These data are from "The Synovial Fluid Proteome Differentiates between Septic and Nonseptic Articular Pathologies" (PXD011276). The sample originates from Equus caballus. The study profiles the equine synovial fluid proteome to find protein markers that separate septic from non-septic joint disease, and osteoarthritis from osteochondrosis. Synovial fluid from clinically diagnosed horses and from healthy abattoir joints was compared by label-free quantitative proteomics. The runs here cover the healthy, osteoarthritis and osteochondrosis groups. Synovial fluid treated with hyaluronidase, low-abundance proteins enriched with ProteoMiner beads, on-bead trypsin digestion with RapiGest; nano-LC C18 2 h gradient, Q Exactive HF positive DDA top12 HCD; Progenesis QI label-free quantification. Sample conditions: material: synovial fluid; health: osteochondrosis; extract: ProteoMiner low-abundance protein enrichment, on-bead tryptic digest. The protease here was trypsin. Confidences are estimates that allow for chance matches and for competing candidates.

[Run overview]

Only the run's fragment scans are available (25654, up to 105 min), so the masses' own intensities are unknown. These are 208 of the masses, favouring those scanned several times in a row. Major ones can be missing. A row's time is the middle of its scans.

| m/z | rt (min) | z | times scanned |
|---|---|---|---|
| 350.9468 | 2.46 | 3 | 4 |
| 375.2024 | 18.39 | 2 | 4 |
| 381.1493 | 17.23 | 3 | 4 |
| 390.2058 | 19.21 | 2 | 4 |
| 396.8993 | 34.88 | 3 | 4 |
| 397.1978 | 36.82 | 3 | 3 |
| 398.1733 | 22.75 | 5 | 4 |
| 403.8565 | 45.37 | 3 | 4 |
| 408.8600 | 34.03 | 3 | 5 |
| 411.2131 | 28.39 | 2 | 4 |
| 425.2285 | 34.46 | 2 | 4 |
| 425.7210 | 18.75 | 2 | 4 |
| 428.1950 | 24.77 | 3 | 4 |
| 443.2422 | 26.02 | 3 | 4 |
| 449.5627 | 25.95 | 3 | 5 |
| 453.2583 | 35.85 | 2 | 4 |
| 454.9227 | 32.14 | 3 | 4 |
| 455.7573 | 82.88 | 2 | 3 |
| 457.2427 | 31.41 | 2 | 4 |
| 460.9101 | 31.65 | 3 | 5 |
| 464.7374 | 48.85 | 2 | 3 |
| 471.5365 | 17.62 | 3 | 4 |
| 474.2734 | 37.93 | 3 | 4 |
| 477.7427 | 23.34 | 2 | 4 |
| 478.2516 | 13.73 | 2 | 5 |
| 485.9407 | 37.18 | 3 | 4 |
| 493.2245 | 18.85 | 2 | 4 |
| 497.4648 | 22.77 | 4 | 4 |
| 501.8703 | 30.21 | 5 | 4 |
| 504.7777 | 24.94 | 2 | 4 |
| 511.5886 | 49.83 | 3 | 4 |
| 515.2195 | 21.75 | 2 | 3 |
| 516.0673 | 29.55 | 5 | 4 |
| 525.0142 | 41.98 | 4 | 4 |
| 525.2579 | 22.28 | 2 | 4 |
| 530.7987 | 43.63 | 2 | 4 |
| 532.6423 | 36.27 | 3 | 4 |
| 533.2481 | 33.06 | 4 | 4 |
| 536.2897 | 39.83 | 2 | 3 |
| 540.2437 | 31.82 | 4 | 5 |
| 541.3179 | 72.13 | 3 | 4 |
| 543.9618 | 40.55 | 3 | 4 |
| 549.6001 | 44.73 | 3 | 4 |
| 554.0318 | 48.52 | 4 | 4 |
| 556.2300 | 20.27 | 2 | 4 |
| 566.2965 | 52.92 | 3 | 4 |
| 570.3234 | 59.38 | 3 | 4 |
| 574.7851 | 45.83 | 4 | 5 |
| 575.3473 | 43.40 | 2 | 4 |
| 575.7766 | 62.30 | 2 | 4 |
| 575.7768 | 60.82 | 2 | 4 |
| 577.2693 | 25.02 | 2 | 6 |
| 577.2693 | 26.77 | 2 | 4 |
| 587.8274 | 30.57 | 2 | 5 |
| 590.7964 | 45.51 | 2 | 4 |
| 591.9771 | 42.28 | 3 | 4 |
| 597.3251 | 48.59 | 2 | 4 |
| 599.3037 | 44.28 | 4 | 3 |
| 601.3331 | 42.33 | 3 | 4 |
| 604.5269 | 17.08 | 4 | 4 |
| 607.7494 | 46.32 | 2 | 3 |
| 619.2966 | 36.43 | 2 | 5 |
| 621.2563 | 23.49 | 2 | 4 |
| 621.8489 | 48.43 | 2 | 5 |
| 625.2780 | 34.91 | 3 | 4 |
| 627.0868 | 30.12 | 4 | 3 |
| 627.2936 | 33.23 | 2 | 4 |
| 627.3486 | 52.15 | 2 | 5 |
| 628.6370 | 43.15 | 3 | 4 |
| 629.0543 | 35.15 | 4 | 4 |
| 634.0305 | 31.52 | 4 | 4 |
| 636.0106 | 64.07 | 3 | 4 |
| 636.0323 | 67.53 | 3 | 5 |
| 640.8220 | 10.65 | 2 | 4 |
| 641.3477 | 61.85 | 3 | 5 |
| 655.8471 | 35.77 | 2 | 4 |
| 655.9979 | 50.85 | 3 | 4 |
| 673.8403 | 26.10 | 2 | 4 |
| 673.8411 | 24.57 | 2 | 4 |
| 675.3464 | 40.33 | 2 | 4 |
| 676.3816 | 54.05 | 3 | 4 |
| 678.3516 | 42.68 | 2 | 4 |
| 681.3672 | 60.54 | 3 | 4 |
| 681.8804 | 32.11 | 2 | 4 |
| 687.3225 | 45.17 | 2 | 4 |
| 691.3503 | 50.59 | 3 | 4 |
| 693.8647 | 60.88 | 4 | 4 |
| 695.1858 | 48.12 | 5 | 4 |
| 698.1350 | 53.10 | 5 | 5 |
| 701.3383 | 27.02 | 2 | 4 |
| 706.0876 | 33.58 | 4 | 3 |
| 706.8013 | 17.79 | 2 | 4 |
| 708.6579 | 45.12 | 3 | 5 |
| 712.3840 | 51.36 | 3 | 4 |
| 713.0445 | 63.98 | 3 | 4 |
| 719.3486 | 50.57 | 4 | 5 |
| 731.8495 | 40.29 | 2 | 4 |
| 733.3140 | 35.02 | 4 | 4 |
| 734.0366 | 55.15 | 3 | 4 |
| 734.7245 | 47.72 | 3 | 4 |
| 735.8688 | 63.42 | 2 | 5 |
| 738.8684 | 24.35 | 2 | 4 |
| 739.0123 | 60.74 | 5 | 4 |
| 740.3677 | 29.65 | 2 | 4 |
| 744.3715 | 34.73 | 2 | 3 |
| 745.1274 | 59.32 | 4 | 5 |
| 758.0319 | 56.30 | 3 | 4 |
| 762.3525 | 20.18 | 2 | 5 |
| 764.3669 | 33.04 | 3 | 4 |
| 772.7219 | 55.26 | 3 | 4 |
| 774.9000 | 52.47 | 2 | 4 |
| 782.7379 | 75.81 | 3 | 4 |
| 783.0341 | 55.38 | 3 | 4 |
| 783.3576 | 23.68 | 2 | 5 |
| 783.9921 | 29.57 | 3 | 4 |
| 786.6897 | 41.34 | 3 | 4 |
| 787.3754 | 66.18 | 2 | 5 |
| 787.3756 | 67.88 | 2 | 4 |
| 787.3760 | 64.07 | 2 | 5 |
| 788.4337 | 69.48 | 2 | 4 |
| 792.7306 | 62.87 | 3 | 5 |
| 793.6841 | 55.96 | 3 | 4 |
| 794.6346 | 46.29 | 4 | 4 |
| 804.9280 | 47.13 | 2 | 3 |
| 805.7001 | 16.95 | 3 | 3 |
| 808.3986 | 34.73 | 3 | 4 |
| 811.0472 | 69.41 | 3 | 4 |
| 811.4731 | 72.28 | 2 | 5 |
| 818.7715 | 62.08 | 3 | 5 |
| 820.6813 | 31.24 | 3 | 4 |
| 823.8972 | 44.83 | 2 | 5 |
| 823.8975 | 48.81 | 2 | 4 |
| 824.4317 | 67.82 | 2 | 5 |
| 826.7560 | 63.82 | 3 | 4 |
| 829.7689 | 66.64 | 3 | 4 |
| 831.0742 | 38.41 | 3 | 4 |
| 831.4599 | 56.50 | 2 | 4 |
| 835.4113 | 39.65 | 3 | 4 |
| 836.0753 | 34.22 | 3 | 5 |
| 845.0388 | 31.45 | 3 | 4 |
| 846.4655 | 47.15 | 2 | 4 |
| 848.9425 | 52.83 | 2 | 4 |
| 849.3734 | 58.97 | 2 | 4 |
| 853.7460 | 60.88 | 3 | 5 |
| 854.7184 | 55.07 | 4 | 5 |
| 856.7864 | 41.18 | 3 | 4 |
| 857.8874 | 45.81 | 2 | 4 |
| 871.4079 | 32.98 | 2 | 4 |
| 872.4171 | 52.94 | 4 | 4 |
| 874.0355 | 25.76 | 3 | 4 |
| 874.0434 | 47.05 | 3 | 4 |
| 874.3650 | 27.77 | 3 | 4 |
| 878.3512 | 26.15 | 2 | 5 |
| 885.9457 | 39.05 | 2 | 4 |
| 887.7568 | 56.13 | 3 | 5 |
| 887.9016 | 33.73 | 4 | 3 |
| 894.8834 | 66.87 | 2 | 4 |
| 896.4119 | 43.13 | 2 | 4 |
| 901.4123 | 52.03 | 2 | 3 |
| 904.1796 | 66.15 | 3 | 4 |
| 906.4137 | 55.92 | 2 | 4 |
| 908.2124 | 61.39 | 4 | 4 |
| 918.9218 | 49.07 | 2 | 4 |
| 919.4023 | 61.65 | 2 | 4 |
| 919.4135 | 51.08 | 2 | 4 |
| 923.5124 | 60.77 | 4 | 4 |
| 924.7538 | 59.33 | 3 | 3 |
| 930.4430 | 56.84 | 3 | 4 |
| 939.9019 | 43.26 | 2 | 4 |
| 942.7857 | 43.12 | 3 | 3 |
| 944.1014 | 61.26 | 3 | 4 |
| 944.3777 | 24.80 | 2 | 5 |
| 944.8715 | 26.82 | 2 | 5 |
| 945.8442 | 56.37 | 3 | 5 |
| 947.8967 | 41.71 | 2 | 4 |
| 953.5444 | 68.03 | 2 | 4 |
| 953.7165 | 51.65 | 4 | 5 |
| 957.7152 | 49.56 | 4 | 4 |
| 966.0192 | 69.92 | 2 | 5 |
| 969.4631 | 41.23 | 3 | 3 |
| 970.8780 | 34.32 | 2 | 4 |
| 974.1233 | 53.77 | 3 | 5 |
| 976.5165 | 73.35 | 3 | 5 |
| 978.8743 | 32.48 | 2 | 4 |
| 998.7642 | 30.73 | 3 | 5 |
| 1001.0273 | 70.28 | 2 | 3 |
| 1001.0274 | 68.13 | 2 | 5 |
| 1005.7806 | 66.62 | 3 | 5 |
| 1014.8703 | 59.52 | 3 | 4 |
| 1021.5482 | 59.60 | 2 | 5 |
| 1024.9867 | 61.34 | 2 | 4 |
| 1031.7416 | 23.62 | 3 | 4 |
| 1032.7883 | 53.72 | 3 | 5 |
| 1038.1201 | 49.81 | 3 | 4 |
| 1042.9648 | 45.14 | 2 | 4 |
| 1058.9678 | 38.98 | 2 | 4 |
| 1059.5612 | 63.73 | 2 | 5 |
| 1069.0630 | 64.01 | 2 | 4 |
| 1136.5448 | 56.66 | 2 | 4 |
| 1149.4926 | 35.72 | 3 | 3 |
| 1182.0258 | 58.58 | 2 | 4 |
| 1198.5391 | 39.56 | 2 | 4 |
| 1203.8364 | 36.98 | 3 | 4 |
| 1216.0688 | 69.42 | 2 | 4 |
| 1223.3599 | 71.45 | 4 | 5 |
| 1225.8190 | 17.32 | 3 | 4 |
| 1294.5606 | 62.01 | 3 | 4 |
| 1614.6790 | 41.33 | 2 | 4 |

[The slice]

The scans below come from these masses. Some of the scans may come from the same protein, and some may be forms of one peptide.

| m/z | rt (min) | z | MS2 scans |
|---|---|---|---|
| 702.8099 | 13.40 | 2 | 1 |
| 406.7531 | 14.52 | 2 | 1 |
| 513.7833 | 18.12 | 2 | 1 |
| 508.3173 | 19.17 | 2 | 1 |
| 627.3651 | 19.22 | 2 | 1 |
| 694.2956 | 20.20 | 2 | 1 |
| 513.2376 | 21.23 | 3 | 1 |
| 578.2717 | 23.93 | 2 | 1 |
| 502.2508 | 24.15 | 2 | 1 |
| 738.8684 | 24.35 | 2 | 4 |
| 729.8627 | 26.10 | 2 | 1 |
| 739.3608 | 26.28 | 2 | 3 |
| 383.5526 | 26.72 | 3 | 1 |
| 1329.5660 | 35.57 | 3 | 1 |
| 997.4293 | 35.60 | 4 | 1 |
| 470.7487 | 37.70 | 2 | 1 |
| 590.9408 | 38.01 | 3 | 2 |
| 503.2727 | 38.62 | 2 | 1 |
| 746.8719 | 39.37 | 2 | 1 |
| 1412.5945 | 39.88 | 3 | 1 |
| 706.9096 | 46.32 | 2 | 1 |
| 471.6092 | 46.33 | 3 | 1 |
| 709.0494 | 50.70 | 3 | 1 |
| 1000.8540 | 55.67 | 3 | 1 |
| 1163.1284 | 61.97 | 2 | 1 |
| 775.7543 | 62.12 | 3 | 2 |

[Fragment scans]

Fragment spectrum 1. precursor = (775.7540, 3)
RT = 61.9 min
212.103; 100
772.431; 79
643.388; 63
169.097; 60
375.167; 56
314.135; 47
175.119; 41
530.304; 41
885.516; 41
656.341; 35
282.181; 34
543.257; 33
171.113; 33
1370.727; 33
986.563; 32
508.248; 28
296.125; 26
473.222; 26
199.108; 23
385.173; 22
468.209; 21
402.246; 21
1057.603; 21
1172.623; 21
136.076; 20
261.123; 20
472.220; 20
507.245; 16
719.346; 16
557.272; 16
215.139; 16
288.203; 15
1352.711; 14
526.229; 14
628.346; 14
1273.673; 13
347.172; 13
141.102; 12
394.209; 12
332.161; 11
Identified fragments: 136.08 = imm. Y, 169.10 = b2-H2O, 171.11 = int PT-CO, 175.12 = y1, 199.11 = int PT, 212.10 = int PN, 215.14 = int TL, 261.12 = int YP, 282.18 = b3-H2O, 288.20 = y2, 296.13 = int PTD-H2O, 314.14 = int PTD, 332.16 = int YPA, 375.17 = int PNY, 385.17 = int PTDA, 402.25 = y3, 472.22 = int PNYP, 530.30 = y4, 543.26 = int PNYPA, 643.39 = y5, 656.34 = b6-H2O, 772.43 = y6, 885.52 = y7, 986.56 = y8, 1057.60 = y9, 1172.62 = y10, 1273.67 = y11, 1352.71 = y12-H2O, 1370.73 = y12
Likeliest peptide: VSLPNYPAIPTDATLELQNLR (0.99)
Source protein: Aggrecan core protein (ACAN, F7C3C6)

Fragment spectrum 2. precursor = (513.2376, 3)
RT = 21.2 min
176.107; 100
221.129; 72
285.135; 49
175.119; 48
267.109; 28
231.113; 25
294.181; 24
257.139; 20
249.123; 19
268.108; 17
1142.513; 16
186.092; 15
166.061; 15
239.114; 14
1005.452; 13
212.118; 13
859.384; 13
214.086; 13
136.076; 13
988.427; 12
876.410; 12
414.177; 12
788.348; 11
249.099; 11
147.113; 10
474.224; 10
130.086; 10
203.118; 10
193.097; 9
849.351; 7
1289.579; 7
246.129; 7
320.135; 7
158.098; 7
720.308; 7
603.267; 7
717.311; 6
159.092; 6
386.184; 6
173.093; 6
Identified fragments: 175.12 = y1, 221.13 = a2, 231.11 = b2-H2O, 246.13 = y3++, 249.12 = b2, 386.18 = int TFH, 414.18 = int FHE, 474.22 = y3-NH3, 603.27 = y4-NH3, 717.31 = y5-NH3, 788.35 = y6-NH3, 859.38 = y7-NH3, 876.41 = y7, 988.43 = y8-NH3, 1005.45 = y8, 1142.51 = y9, 1289.58 = y10
Likeliest peptide: FTFHEAANEC(cam)RR (0.99)
Source protein: Aggrecan core protein (ACAN, F7C3C6)

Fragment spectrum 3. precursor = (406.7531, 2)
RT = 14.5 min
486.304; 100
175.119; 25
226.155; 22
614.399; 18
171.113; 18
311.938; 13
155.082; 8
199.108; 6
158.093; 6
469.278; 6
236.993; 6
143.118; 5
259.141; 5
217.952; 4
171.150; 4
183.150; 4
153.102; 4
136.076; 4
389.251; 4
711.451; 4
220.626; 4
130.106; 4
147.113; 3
Identified fragments: 158.09 = y1-NH3, 171.11 = a2, 175.12 = y1, 199.11 = b2, 226.16 = int PK, 259.14 = y2-NH3, 389.25 = y3, 469.28 = y4-NH3, 486.30 = y4, 614.40 = y5, 711.45 = y6
Likeliest peptide: TPKPLTR (0.99)
Source protein: Cartilage intermediate layer protein (CILP, F7C2J3)

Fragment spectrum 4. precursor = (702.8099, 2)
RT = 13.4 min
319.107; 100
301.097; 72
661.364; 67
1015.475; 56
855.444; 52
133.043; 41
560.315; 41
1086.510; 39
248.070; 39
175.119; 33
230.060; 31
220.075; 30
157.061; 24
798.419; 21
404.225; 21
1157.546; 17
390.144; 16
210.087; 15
Identified fragments: 133.04 = a1, 175.12 = y1, 220.08 = a2, 230.06 = b2-H2O, 248.07 = b2, 301.10 = b3-H2O, 319.11 = b3, 390.14 = b4, 404.23 = y3, 560.32 = y5, 661.36 = y6, 798.42 = y7, 855.44 = y8, 1015.48 = y9, 1086.51 = y10, 1157.55 = y11
Likeliest peptide: C(cam)SAAC(cam)GHTGVQTR (0.99)
Source protein: Cartilage intermediate layer protein (CILP, F7C2J3)

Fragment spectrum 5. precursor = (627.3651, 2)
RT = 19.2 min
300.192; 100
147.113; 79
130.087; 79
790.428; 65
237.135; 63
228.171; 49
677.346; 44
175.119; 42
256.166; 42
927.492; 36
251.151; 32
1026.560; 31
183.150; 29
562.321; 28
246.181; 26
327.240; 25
Identified fragments: 130.09 = y1-NH3, 147.11 = y1, 228.17 = b2, 237.14 = int VH, 246.18 = y2, 251.15 = int HL, 327.24 = b3, 562.32 = y5, 677.35 = y6, 790.43 = y7, 927.49 = y8, 1026.56 = y9
Likeliest peptide: VKVHLDSTQVK (0.99)
Source protein: Cartilage intermediate layer protein (CILP, F7C2J3)

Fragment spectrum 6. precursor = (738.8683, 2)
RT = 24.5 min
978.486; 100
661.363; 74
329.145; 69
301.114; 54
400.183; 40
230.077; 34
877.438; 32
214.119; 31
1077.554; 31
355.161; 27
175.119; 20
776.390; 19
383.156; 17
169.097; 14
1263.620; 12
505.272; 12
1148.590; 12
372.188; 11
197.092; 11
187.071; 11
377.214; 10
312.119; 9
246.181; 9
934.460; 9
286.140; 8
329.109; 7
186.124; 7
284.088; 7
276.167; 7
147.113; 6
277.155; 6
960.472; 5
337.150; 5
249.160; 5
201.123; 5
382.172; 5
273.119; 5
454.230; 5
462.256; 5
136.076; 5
Identified fragments: 175.12 = y1, 186.12 = a2, 187.07 = int DA, 197.09 = b2-NH3, 201.12 = int VT, 214.12 = b2, 230.08 = int ND, 276.17 = y2, 286.14 = int DAV, 301.11 = int NDA, 312.12 = b3-NH3, 329.15 = b3, 372.19 = a4, 377.21 = y3, 382.17 = b4-H2O, 383.16 = b4-NH3, 400.18 = b4, 505.27 = y4, 661.36 = y6, 776.39 = y7, 877.44 = y8, 960.47 = y9-H2O, 978.49 = y9, 1077.55 = y10, 1148.59 = y11, 1263.62 = y12
Likeliest peptide: VNDAVTTDGVQTTR (0.99)
Source protein: Immmunoglobulin lambda light chain variable region (IGL, A0A0A1E470)

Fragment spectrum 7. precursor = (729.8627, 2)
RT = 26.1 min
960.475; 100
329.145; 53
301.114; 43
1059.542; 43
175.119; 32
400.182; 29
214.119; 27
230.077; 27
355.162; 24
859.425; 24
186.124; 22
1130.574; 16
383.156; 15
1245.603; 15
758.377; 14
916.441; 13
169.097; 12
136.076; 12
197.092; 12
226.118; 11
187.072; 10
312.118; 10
Identified fragments: 175.12 = y1, 186.12 = a2, 187.07 = int DA, 197.09 = b2-NH3, 214.12 = b2, 230.08 = int ND, 301.11 = int NDA, 312.12 = b3-NH3, 329.15 = b3, 355.16 = int TD(-h2o)GV, 383.16 = b4-NH3, 400.18 = b4, 758.38 = y7, 859.43 = y8, 960.48 = y9, 1059.54 = y10, 1130.57 = y11, 1245.60 = y12
Likeliest peptide: VNDAVTTD(-h2o)GVQTTR (0.40); alternatively VNDAVTTDGVQT(-h2o)TR (0.25); alternatively VNDAVTTDGVQTT(-h2o)R (0.25)
The doubt is over which residue is modified.
Source protein: Immmunoglobulin lambda light chain variable region (IGL, A0A0A1E470)

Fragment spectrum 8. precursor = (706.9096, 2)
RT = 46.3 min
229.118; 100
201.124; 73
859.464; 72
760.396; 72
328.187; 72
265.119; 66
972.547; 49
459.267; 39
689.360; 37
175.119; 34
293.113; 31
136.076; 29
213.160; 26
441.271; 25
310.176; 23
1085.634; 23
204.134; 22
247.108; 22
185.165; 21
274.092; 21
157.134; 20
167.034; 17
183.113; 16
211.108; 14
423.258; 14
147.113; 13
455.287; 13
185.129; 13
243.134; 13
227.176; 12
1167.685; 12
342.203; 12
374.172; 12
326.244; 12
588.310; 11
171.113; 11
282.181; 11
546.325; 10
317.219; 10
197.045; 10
Identified fragments: 171.11 = int VA, 175.12 = y1, 185.17 = int VL-CO, 201.12 = a2, 211.11 = b2-H2O, 213.16 = int VL, 227.18 = int LL, 229.12 = b2, 310.18 = b3-H2O, 326.24 = int VLL, 328.19 = b3, 423.26 = b4-H2O, 441.27 = b4, 459.27 = y4, 588.31 = y5, 689.36 = y6, 760.40 = y7, 859.46 = y8, 972.55 = y9, 1085.63 = y10
Likeliest peptide: EVVLLVATEGQVR (0.99)
Source protein: Aggrecan core protein (ACAN, F7C3C6)

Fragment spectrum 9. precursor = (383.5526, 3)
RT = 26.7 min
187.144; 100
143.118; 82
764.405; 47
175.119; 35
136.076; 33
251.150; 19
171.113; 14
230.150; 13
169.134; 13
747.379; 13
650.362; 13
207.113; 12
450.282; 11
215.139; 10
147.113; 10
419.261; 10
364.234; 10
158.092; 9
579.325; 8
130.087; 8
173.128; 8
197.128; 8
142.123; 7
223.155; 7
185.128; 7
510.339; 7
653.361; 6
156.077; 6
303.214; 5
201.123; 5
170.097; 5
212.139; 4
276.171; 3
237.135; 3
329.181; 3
Identified fragments: 143.12 = a2, 158.09 = y1-NH3, 171.11 = b2, 173.13 = int VT-CO, 175.12 = y1, 187.14 = int TI-CO, 197.13 = int TI-H2O, 201.12 = int VT, 215.14 = int TI, 276.17 = int FK, 303.21 = y2, 329.18 = int TIN, 450.28 = y3, 579.33 = y4, 650.36 = y5, 747.38 = y6-NH3, 764.41 = y6
Likeliest peptide: AVTINAEFKR (0.99)
Source protein: Cartilage intermediate layer protein (CILP, F7C2J3)

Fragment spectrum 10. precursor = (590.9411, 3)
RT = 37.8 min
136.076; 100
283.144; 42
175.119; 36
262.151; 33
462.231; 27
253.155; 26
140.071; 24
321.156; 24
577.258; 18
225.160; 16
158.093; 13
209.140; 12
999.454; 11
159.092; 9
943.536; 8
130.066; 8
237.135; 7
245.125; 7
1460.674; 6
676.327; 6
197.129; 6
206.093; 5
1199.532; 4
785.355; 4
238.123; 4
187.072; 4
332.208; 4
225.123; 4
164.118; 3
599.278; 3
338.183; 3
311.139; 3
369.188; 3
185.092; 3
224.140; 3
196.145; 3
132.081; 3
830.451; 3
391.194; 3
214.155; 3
Identified fragments: 136.08 = imm. Y, 158.09 = y1-NH3, 159.09 = imm. W, 175.12 = y1, 187.07 = int DA, 245.13 = y2-NH3, 262.15 = y2, 283.14 = a2, 311.14 = b2, 369.19 = int PDR, 391.19 = y3, 462.23 = y4, 577.26 = y5, 599.28 = int PDRET, 676.33 = y6, 785.36 = int PDRETW, 1460.67 = y12
Likeliest peptide: YFPDRETWVDAESR (0.99)
Source protein: Aggrecan core protein (ACAN, F7C3C6)

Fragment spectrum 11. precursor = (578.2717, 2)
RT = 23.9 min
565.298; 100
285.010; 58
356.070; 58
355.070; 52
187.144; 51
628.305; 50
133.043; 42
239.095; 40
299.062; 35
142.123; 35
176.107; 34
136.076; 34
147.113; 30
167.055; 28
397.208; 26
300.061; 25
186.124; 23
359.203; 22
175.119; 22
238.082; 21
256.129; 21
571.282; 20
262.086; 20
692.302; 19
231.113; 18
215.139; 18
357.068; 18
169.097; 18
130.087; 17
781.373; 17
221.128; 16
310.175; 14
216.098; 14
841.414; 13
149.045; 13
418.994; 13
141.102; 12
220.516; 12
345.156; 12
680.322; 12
Identified fragments: 130.09 = y1-NH3, 133.04 = imm. C(cam), 136.08 = imm. Y, 147.11 = y1, 187.14 = a2, 215.14 = b2, 256.13 = int PAS, 310.18 = y2, 397.21 = y3, 565.30 = y5, 680.32 = y6, 781.37 = y7
Likeliest peptide: ITC(cam)TDPASYK (0.99)
Source protein: Aggrecan core protein (ACAN, F7C3C6)

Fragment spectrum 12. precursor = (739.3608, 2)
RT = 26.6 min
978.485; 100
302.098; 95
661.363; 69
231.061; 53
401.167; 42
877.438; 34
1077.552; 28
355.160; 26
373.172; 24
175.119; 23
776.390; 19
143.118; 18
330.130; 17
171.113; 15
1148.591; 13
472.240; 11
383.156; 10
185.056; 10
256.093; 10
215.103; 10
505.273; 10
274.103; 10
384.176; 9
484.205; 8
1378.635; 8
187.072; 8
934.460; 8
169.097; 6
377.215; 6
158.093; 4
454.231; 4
Compared with scan 6, this peptide measures about 0.99 Da heavier. Shared peaks include that scan's y3, y4, y6, y7, y8, y9, y10 and y11. Shifted by that mass: scan 6's b2 to 215.10, b3 to 330.13, b4 to 401.17.
Identified fragments: 143.12 = int AV-CO, 158.09 = y1-NH3, 171.11 = int AV, 175.12 = y1, 187.07 = int DA, 215.10 = b2, 231.06 = int N(deam)D, 256.09 = int TDG-H2O, 274.10 = int TDG, 302.10 = int N(deam)DA, 330.13 = b3, 373.17 = a4, 377.22 = y3, 383.16 = b4-H2O, 401.17 = b4, 505.27 = y4, 661.36 = y6, 776.39 = y7, 877.44 = y8, 978.49 = y9, 1077.55 = y10, 1148.59 = y11, 1378.64 = y13
Likeliest peptide: VN(deam)DAVTTDGVQTTR (0.98)
Source protein: Immmunoglobulin lambda light chain variable region (IGL, A0A0A1E470)

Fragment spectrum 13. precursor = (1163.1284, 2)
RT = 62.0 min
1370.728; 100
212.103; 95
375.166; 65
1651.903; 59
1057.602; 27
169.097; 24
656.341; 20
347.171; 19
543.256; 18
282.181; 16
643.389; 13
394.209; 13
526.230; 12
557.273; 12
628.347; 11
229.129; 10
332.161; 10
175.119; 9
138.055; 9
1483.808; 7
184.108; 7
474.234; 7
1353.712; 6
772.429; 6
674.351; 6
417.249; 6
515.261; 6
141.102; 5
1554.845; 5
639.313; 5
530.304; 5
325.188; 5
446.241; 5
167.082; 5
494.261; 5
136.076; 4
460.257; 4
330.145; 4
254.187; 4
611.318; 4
The same neutral mass as scan 1, at another charge and at about the same time. Recurring here: that scan's y1, y4, y5, y6, y9 and y12.
Identified fragments: 136.08 = imm. Y, 169.10 = b2-H2O, 175.12 = y1, 184.11 = int PN-CO, 212.10 = int PN, 282.18 = b3-H2O, 325.19 = int LPN, 332.16 = int YPA, 375.17 = int PNY, 494.26 = b5-NH3, 530.30 = y4, 543.26 = int PNYPA, 643.39 = y5, 656.34 = b6-H2O, 674.35 = b6, 772.43 = y6, 1057.60 = y9, 1353.71 = y12-NH3, 1370.73 = y12, 1483.81 = y13, 1554.85 = y14, 1651.90 = y15
Likeliest peptide: VSLPNYPAIPTDATLELQNLR (0.90)
Source protein: Aggrecan core protein (ACAN, F7C3C6)

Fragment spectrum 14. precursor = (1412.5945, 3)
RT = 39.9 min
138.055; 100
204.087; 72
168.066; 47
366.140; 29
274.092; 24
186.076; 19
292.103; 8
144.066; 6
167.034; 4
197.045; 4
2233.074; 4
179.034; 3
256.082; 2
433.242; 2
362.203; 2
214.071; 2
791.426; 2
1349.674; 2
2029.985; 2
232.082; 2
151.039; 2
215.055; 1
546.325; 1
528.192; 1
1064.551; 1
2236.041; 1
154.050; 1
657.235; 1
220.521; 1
Identified fragments: 138.06 = HexNAc fragment, 144.07 = HexNAc fragment, 168.07 = HexNAc-2H2O, 186.08 = HexNAc-H2O, 204.09 = HexNAc, 274.09 = NeuAc-H2O, 292.10 = NeuAc, 362.20 = y3, 366.14 = HexHexNAc, 433.24 = y4, 528.19 = Hex2HexNAc, 546.33 = y5, 657.24 = HexHexNAcNeuAc, 791.43 = y8, 1064.55 = y11, 2029.99 = Y0, 2233.07 = Y1
Likeliest peptide: VKDFN(HexNAc4Hex5NeuAc2)C(cam)TTSSVSSALANTK selected as M+1 (0.90)
Source protein: Histidine-rich glycoprotein (hrg, A0A915VF08)

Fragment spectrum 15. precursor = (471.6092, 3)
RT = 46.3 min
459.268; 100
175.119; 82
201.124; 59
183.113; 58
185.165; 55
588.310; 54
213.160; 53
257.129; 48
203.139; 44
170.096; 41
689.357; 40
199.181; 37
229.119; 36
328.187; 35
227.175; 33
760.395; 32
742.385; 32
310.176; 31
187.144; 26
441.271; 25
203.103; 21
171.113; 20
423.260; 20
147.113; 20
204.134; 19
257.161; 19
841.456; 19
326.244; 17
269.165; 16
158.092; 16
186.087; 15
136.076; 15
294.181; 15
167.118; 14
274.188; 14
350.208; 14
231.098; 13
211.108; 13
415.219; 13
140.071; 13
Same neutral mass as scan 8, in a different charge state and at about the same time. Shared peaks include that scan's b2, b3, b4, y1, y4, y5, y6 and y7.
Identified fragments: 158.09 = y1-NH3, 171.11 = int VA, 175.12 = y1, 185.17 = int VL-CO, 186.09 = int GQ, 199.18 = int LL-CO, 201.12 = a2, 203.10 = int TE-CO, 211.11 = b2-H2O, 213.16 = int VL, 227.18 = int LL, 229.12 = b2, 231.10 = int TE, 257.16 = y2-NH3, 274.19 = y2, 310.18 = b3-H2O, 326.24 = int VLL, 328.19 = b3, 423.26 = b4-H2O, 441.27 = b4, 459.27 = y4, 588.31 = y5, 689.36 = y6, 742.39 = y7-H2O, 760.40 = y7, 841.46 = y8-H2O
Likeliest peptide: EVVLLVATEGQVR (0.99)
Source protein: Aggrecan core protein (ACAN, F7C3C6)

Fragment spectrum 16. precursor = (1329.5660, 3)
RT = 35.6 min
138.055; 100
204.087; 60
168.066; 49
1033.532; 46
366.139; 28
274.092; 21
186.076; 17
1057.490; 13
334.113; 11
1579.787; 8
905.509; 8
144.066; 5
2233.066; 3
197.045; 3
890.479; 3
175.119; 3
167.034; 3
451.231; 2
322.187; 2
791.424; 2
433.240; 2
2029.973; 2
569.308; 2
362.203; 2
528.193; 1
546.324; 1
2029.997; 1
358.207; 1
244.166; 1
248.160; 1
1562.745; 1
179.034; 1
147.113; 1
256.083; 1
Identified fragments: 138.06 = HexNAc fragment, 144.07 = HexNAc fragment, 147.11 = y1, 168.07 = HexNAc-2H2O, 186.08 = HexNAc-H2O, 204.09 = HexNAc, 248.16 = y2, 362.20 = y3, 366.14 = HexHexNAc, 433.24 = y4, 528.19 = Hex2HexNAc, 546.32 = y5, 791.42 = y8, 2030.00 = Y0, 2233.07 = Y1
Likeliest peptide: VKDFNC(cam)TTSSVSSALANTK plus an N-glycan near 1956 Da; its composition is open, taking the precursor as the M+1 isotope peak (0.90)
Source protein: Histidine-rich glycoprotein (hrg, A0A915VF08)

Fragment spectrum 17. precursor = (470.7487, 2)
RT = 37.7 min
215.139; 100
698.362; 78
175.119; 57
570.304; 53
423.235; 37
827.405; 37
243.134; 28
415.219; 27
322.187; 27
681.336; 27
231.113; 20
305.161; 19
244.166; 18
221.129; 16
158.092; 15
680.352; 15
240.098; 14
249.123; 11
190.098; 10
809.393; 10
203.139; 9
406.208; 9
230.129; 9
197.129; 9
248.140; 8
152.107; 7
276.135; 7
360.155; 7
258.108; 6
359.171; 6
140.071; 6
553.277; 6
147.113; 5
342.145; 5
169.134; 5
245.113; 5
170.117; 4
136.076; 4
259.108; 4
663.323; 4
Identified fragments: 158.09 = y1-NH3, 175.12 = y1, 215.14 = a2, 221.13 = int FT-CO, 231.11 = int FT-H2O, 240.10 = int EQ-H2O, 243.13 = b2, 248.14 = int QF-CO, 249.12 = int FT, 258.11 = int EQ, 276.14 = int QF, 305.16 = y2-NH3, 322.19 = y2, 406.21 = y3-NH3, 423.24 = y3, 553.28 = y4-NH3, 570.30 = y4, 680.35 = y5-H2O, 681.34 = y5-NH3, 698.36 = y5, 809.39 = y6-H2O, 827.41 = y6
Likeliest peptide: LEQFTFR (0.99)
Source protein: Aggrecan core protein (ACAN, F7C3C6)

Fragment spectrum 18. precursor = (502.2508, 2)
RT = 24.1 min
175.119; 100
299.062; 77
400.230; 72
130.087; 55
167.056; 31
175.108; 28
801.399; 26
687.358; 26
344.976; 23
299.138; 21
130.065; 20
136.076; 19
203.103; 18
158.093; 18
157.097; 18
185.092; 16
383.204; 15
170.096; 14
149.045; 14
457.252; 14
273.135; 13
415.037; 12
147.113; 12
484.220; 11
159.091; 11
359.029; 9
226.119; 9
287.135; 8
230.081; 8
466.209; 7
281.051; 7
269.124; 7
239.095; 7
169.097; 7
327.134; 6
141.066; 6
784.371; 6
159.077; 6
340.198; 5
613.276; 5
Identified fragments: 158.09 = y1-NH3, 159.09 = imm. W, 169.10 = int PA, 175.11 = a2, 175.12 = y1, 185.09 = b2-H2O, 203.10 = b2, 226.12 = int PAG, 299.14 = b3-H2O, 383.20 = y4-NH3, 400.23 = y4, 687.36 = y6, 784.37 = y7-NH3, 801.40 = y7
Likeliest peptide: TTNWTPAGR (0.99)
Source protein: Cartilage intermediate layer protein (CILP, F7C2J3)

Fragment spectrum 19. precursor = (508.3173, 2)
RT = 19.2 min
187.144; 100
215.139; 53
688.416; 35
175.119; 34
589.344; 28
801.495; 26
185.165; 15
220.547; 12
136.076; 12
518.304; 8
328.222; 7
Identified fragments: 175.12 = y1, 187.14 = a2, 215.14 = b2, 328.22 = b3, 688.42 = y6, 801.50 = y7
Likeliest peptide: LTLNAKSIR (0.90)
Source protein: Aspartoacylase (ASPA, F6WMI4)

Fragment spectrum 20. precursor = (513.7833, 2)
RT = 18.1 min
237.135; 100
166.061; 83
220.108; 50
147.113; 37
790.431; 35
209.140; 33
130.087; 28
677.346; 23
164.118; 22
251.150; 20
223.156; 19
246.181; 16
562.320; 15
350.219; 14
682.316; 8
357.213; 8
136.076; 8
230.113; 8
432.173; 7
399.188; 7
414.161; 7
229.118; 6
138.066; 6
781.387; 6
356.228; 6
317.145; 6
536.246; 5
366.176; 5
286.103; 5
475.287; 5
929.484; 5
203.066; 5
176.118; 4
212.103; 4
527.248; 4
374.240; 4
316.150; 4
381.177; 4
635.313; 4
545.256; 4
Against scan 5, the neutral mass is about 227.16 Da lighter. Recurring here: scan 5's y1, y2, y5, y6 and y7.
Identified fragments: 130.09 = y1-NH3, 147.11 = y1, 203.07 = int DS, 209.14 = a2, 212.10 = int TQ-H2O, 223.16 = int HL-CO, 229.12 = int LD, 230.11 = int TQ, 237.14 = b2, 246.18 = y2, 251.15 = int HL, 316.15 = int LDS, 317.15 = int STQ, 350.22 = b3, 356.23 = y3-H2O, 357.21 = y3-NH3, 366.18 = int HLD, 374.24 = y3, 432.17 = int DSTQ, 475.29 = y4, 562.32 = y5, 635.31 = b6-H2O, 677.35 = y6, 781.39 = b7, 790.43 = y7
Likeliest peptide: VHLDSTQVK (0.99)
Source protein: Cartilage intermediate layer protein (CILP, F7C2J3)

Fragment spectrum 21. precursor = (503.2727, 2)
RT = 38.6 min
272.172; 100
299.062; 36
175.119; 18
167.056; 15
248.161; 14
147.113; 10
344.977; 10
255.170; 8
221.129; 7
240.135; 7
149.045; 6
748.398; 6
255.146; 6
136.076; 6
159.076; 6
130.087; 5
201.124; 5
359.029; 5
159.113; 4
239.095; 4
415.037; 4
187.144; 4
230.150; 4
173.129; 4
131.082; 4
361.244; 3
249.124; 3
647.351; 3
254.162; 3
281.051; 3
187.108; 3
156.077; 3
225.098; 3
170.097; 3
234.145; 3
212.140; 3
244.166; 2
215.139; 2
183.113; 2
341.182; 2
Identified fragments: 131.08 = a2, 159.08 = b2, 159.11 = int SV-CO, 173.13 = int VT-CO, 175.12 = y1, 183.11 = int VT-H2O, 187.11 = int SV, 201.12 = int VT, 221.13 = int TF-CO, 230.15 = a3, 240.14 = b3-H2O, 249.12 = int TF, 254.16 = y2-H2O, 255.15 = y2-NH3, 272.17 = y2, 341.18 = b4-H2O, 647.35 = y5, 748.40 = y6
Likeliest peptide: ASVTFLDPR (0.99)
Source protein: Cartilage intermediate layer protein (CILP, F7C2J3)

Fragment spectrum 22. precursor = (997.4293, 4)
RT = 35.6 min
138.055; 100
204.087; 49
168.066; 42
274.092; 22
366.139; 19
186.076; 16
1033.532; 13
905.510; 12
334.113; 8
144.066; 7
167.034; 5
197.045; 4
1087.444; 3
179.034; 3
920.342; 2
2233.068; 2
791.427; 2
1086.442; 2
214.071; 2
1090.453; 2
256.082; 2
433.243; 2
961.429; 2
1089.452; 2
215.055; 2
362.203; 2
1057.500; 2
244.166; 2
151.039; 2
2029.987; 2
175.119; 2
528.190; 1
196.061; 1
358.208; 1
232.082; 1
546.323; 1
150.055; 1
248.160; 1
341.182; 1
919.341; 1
Identified fragments: 138.06 = HexNAc fragment, 144.07 = HexNAc fragment, 168.07 = HexNAc-2H2O, 186.08 = HexNAc-H2O, 204.09 = HexNAc, 248.16 = y2, 362.20 = y3, 366.14 = HexHexNAc, 433.24 = y4, 528.19 = Hex2HexNAc, 546.32 = y5, 791.43 = y8, 2029.99 = Y0, 2233.07 = Y1
Likeliest peptide: VKDFNC(cam)TTSSVSSALANTK with an N-glycan of about 1956 Da, composition not settled, taking the precursor as the M+1 isotope peak (0.90)
Source protein: Histidine-rich glycoprotein (hrg, A0A915VF08)

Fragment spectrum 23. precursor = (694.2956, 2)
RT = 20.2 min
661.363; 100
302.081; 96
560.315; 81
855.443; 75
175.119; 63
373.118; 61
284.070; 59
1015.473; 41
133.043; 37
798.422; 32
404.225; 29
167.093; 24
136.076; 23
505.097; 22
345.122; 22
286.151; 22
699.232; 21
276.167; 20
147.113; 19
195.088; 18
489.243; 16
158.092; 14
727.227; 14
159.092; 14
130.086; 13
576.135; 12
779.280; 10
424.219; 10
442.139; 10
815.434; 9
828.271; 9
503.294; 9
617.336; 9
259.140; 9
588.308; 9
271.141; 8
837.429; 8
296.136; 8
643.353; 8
Relative to scan 4, the neutral mass is about 17.03 Da lighter. The peaks in common include that scan's y1, y3, y5, y6, y7, y8 and y9. Moved by the same mass: scan 4's b3 to 302.08, b4 to 373.12.
Identified fragments: 133.04 = imm. C(cam), 158.09 = y1-NH3, 167.09 = int GH-CO, 175.12 = y1, 195.09 = int GH, 259.14 = y2-NH3, 276.17 = y2, 284.07 = b3-H2O, 296.14 = int GHT, 302.08 = b3, 345.12 = a4, 373.12 = b4, 404.23 = y3, 503.29 = y4, 560.32 = y5, 643.35 = y6-H2O, 661.36 = y6, 699.23 = a7, 727.23 = b7, 798.42 = y7, 828.27 = b8, 837.43 = y8-H2O, 855.44 = y8, 1015.47 = y9
Likeliest peptide: C(pyrocam)SAAC(cam)GHTGVQTR (0.70)
Source protein: Cartilage intermediate layer protein (CILP, F7C2J3), if the peptide is right

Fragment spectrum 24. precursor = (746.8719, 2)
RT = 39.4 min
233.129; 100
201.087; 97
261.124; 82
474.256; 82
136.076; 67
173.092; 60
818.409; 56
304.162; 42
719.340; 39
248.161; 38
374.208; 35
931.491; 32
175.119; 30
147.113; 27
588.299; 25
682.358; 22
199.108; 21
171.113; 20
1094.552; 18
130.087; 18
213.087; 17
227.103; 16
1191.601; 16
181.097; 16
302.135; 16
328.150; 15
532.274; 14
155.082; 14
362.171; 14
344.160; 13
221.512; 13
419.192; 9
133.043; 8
Identified fragments: 130.09 = y1-NH3, 136.08 = imm. Y, 147.11 = y1, 171.11 = int TP-CO, 173.09 = a2, 181.10 = int TP-H2O, 199.11 = int TP, 201.09 = b2, 227.10 = int PE, 233.13 = int PY-CO, 248.16 = y2, 261.12 = int PY, 302.14 = b3, 328.15 = int ETP, 344.16 = int TPY-H2O, 362.17 = int TPY, 374.21 = int PYI, 474.26 = y4, 588.30 = y5, 719.34 = y6, 818.41 = y7, 931.49 = y8, 1094.55 = y9, 1191.60 = y10
Likeliest peptide: AETPYIVMNPETK (0.99)
Source protein: Cartilage intermediate layer protein (CILP, F7C2J3)

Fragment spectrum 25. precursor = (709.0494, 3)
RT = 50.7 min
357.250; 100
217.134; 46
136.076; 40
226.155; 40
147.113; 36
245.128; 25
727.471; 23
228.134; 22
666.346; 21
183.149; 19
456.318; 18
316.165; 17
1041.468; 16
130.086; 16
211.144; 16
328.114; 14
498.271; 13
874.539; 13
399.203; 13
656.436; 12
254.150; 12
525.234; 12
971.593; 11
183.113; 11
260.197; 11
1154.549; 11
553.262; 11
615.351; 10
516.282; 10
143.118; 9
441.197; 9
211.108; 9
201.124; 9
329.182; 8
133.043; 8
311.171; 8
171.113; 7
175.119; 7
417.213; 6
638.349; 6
Identified fragments: 130.09 = y1-NH3, 133.04 = imm. C(cam), 147.11 = y1, 183.11 = int TV-H2O, 183.15 = int LP-CO, 201.12 = int TV, 211.11 = b2-NH3, 211.14 = int LP, 217.13 = int PF-CO, 226.16 = int PK, 228.13 = b2, 245.13 = int PF, 260.20 = y2, 311.17 = b3-H2O, 316.17 = int PFA, 328.11 = int PDD, 329.18 = b3, 357.25 = y3, 417.21 = int PFAT, 441.20 = int PDDL, 456.32 = y4, 516.28 = int PFATV, 553.26 = int PKPDD, 615.35 = int PFATVV, 656.44 = y6, 666.35 = int PKPDDL, 727.47 = y7, 874.54 = y8, 971.59 = y9, 1041.47 = b9, 1154.55 = b10
Likeliest peptide: INTC(cam)PKPDDLPFATVVPLK (0.99)
Source protein: Beta-2-glycoprotein 1 (APOH, F6Z041)

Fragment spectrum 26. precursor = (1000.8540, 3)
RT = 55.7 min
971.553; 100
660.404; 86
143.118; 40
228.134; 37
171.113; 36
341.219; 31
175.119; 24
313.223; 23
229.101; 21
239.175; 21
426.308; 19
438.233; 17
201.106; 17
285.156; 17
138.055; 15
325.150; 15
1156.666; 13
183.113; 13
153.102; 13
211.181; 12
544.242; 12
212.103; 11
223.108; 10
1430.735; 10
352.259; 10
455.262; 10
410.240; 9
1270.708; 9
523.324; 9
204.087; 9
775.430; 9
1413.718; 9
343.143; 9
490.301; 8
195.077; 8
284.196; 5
Identified fragments: 143.12 = a2, 153.10 = b2-H2O, 171.11 = b2, 175.12 = y1, 228.13 = b3, 284.20 = int LGL, 313.22 = a4, 341.22 = b4
Likeliest peptide: GLGLGALVSQHPSKAIC(cam)M(ox)NGTSVKIEC(cam)R selected as M+1 (0.40)
Source protein: Ig-like domain-containing protein (A0A9L0TBC2), if the peptide is right

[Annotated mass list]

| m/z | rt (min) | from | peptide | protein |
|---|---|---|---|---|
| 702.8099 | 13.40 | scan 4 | C(cam)SAAC(cam)GHTGVQTR | CILP |
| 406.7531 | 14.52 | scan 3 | TPKPLTR | CILP |
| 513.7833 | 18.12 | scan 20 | VHLDSTQVK | CILP |
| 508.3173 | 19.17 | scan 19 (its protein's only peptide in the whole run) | LTLNAKSIR | ASPA (rests on one peptide) |
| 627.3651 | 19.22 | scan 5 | VKVHLDSTQVK | CILP |
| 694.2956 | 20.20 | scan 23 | C(pyrocam)SAAC(cam)GHTGVQTR (uncertain) | CILP, if the peptide is right |
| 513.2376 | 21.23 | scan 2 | FTFHEAANEC(cam)RR | ACAN |
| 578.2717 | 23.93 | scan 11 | ITC(cam)TDPASYK | ACAN |
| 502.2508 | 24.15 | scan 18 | TTNWTPAGR | CILP |
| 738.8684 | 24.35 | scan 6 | VNDAVTTDGVQTTR | IGL |
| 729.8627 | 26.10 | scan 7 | VNDAVTTD(-h2o)GVQTTR (site uncertain) | IGL |
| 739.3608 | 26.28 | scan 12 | VN(deam)DAVTTDGVQTTR | IGL |
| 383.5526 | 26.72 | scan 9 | AVTINAEFKR | CILP |
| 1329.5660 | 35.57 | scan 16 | VKDFNC(cam)TTSSVSSALANTK carrying about 1956 Da of N-glycan of unsettled composition, taking the precursor as the M+1 isotope peak | hrg |
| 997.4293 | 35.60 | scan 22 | VKDFNC(cam)TTSSVSSALANTK, glycosylated (about 1956 Da of glycan, composition uncertain), taking the precursor as the M+1 isotope peak | hrg |
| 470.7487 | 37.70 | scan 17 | LEQFTFR | ACAN |
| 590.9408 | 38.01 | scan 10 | YFPDRETWVDAESR | ACAN |
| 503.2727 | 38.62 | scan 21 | ASVTFLDPR | CILP |
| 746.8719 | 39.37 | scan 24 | AETPYIVMNPETK | CILP |
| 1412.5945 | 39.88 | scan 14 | VKDFN(HexNAc4Hex5NeuAc2)C(cam)TTSSVSSALANTK selected as M+1 | hrg |
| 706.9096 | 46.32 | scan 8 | EVVLLVATEGQVR | ACAN |
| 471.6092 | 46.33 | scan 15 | EVVLLVATEGQVR | ACAN |
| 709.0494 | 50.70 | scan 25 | INTC(cam)PKPDDLPFATVVPLK | APOH |
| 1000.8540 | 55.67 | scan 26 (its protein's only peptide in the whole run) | GLGLGALVSQHPSKAIC(cam)M(ox)NGTSVKIEC(cam)R selected as M+1 (only a guess) | Ig-like domain-containing protein (A0A9L0TBC2), if the peptide is right (rests on one peptide) |
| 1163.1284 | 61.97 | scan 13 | VSLPNYPAIPTDATLELQNLR | ACAN |
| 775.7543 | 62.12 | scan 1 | VSLPNYPAIPTDATLELQNLR | ACAN |

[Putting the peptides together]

- Scans 1, 2, 8, 10, 11, 13, 15 and 17: 6 peptides of Aggrecan core protein (ACAN, F7C3C6). These scans cover residues 83-95, 104-124, 264-275, 592-598, 2469-2482 and 2636-2645 of its 2665 residues.
- Scans 3, 4, 5, 9, 18, 20, 21 and 24: 8 peptides of Cartilage intermediate layer protein (CILP, F7C2J3). These scans cover residues 107-115, 172-184, 260-266, 307-329, 633-641 and 689-699 of its 1195 residues. Scan 23 may belong here too.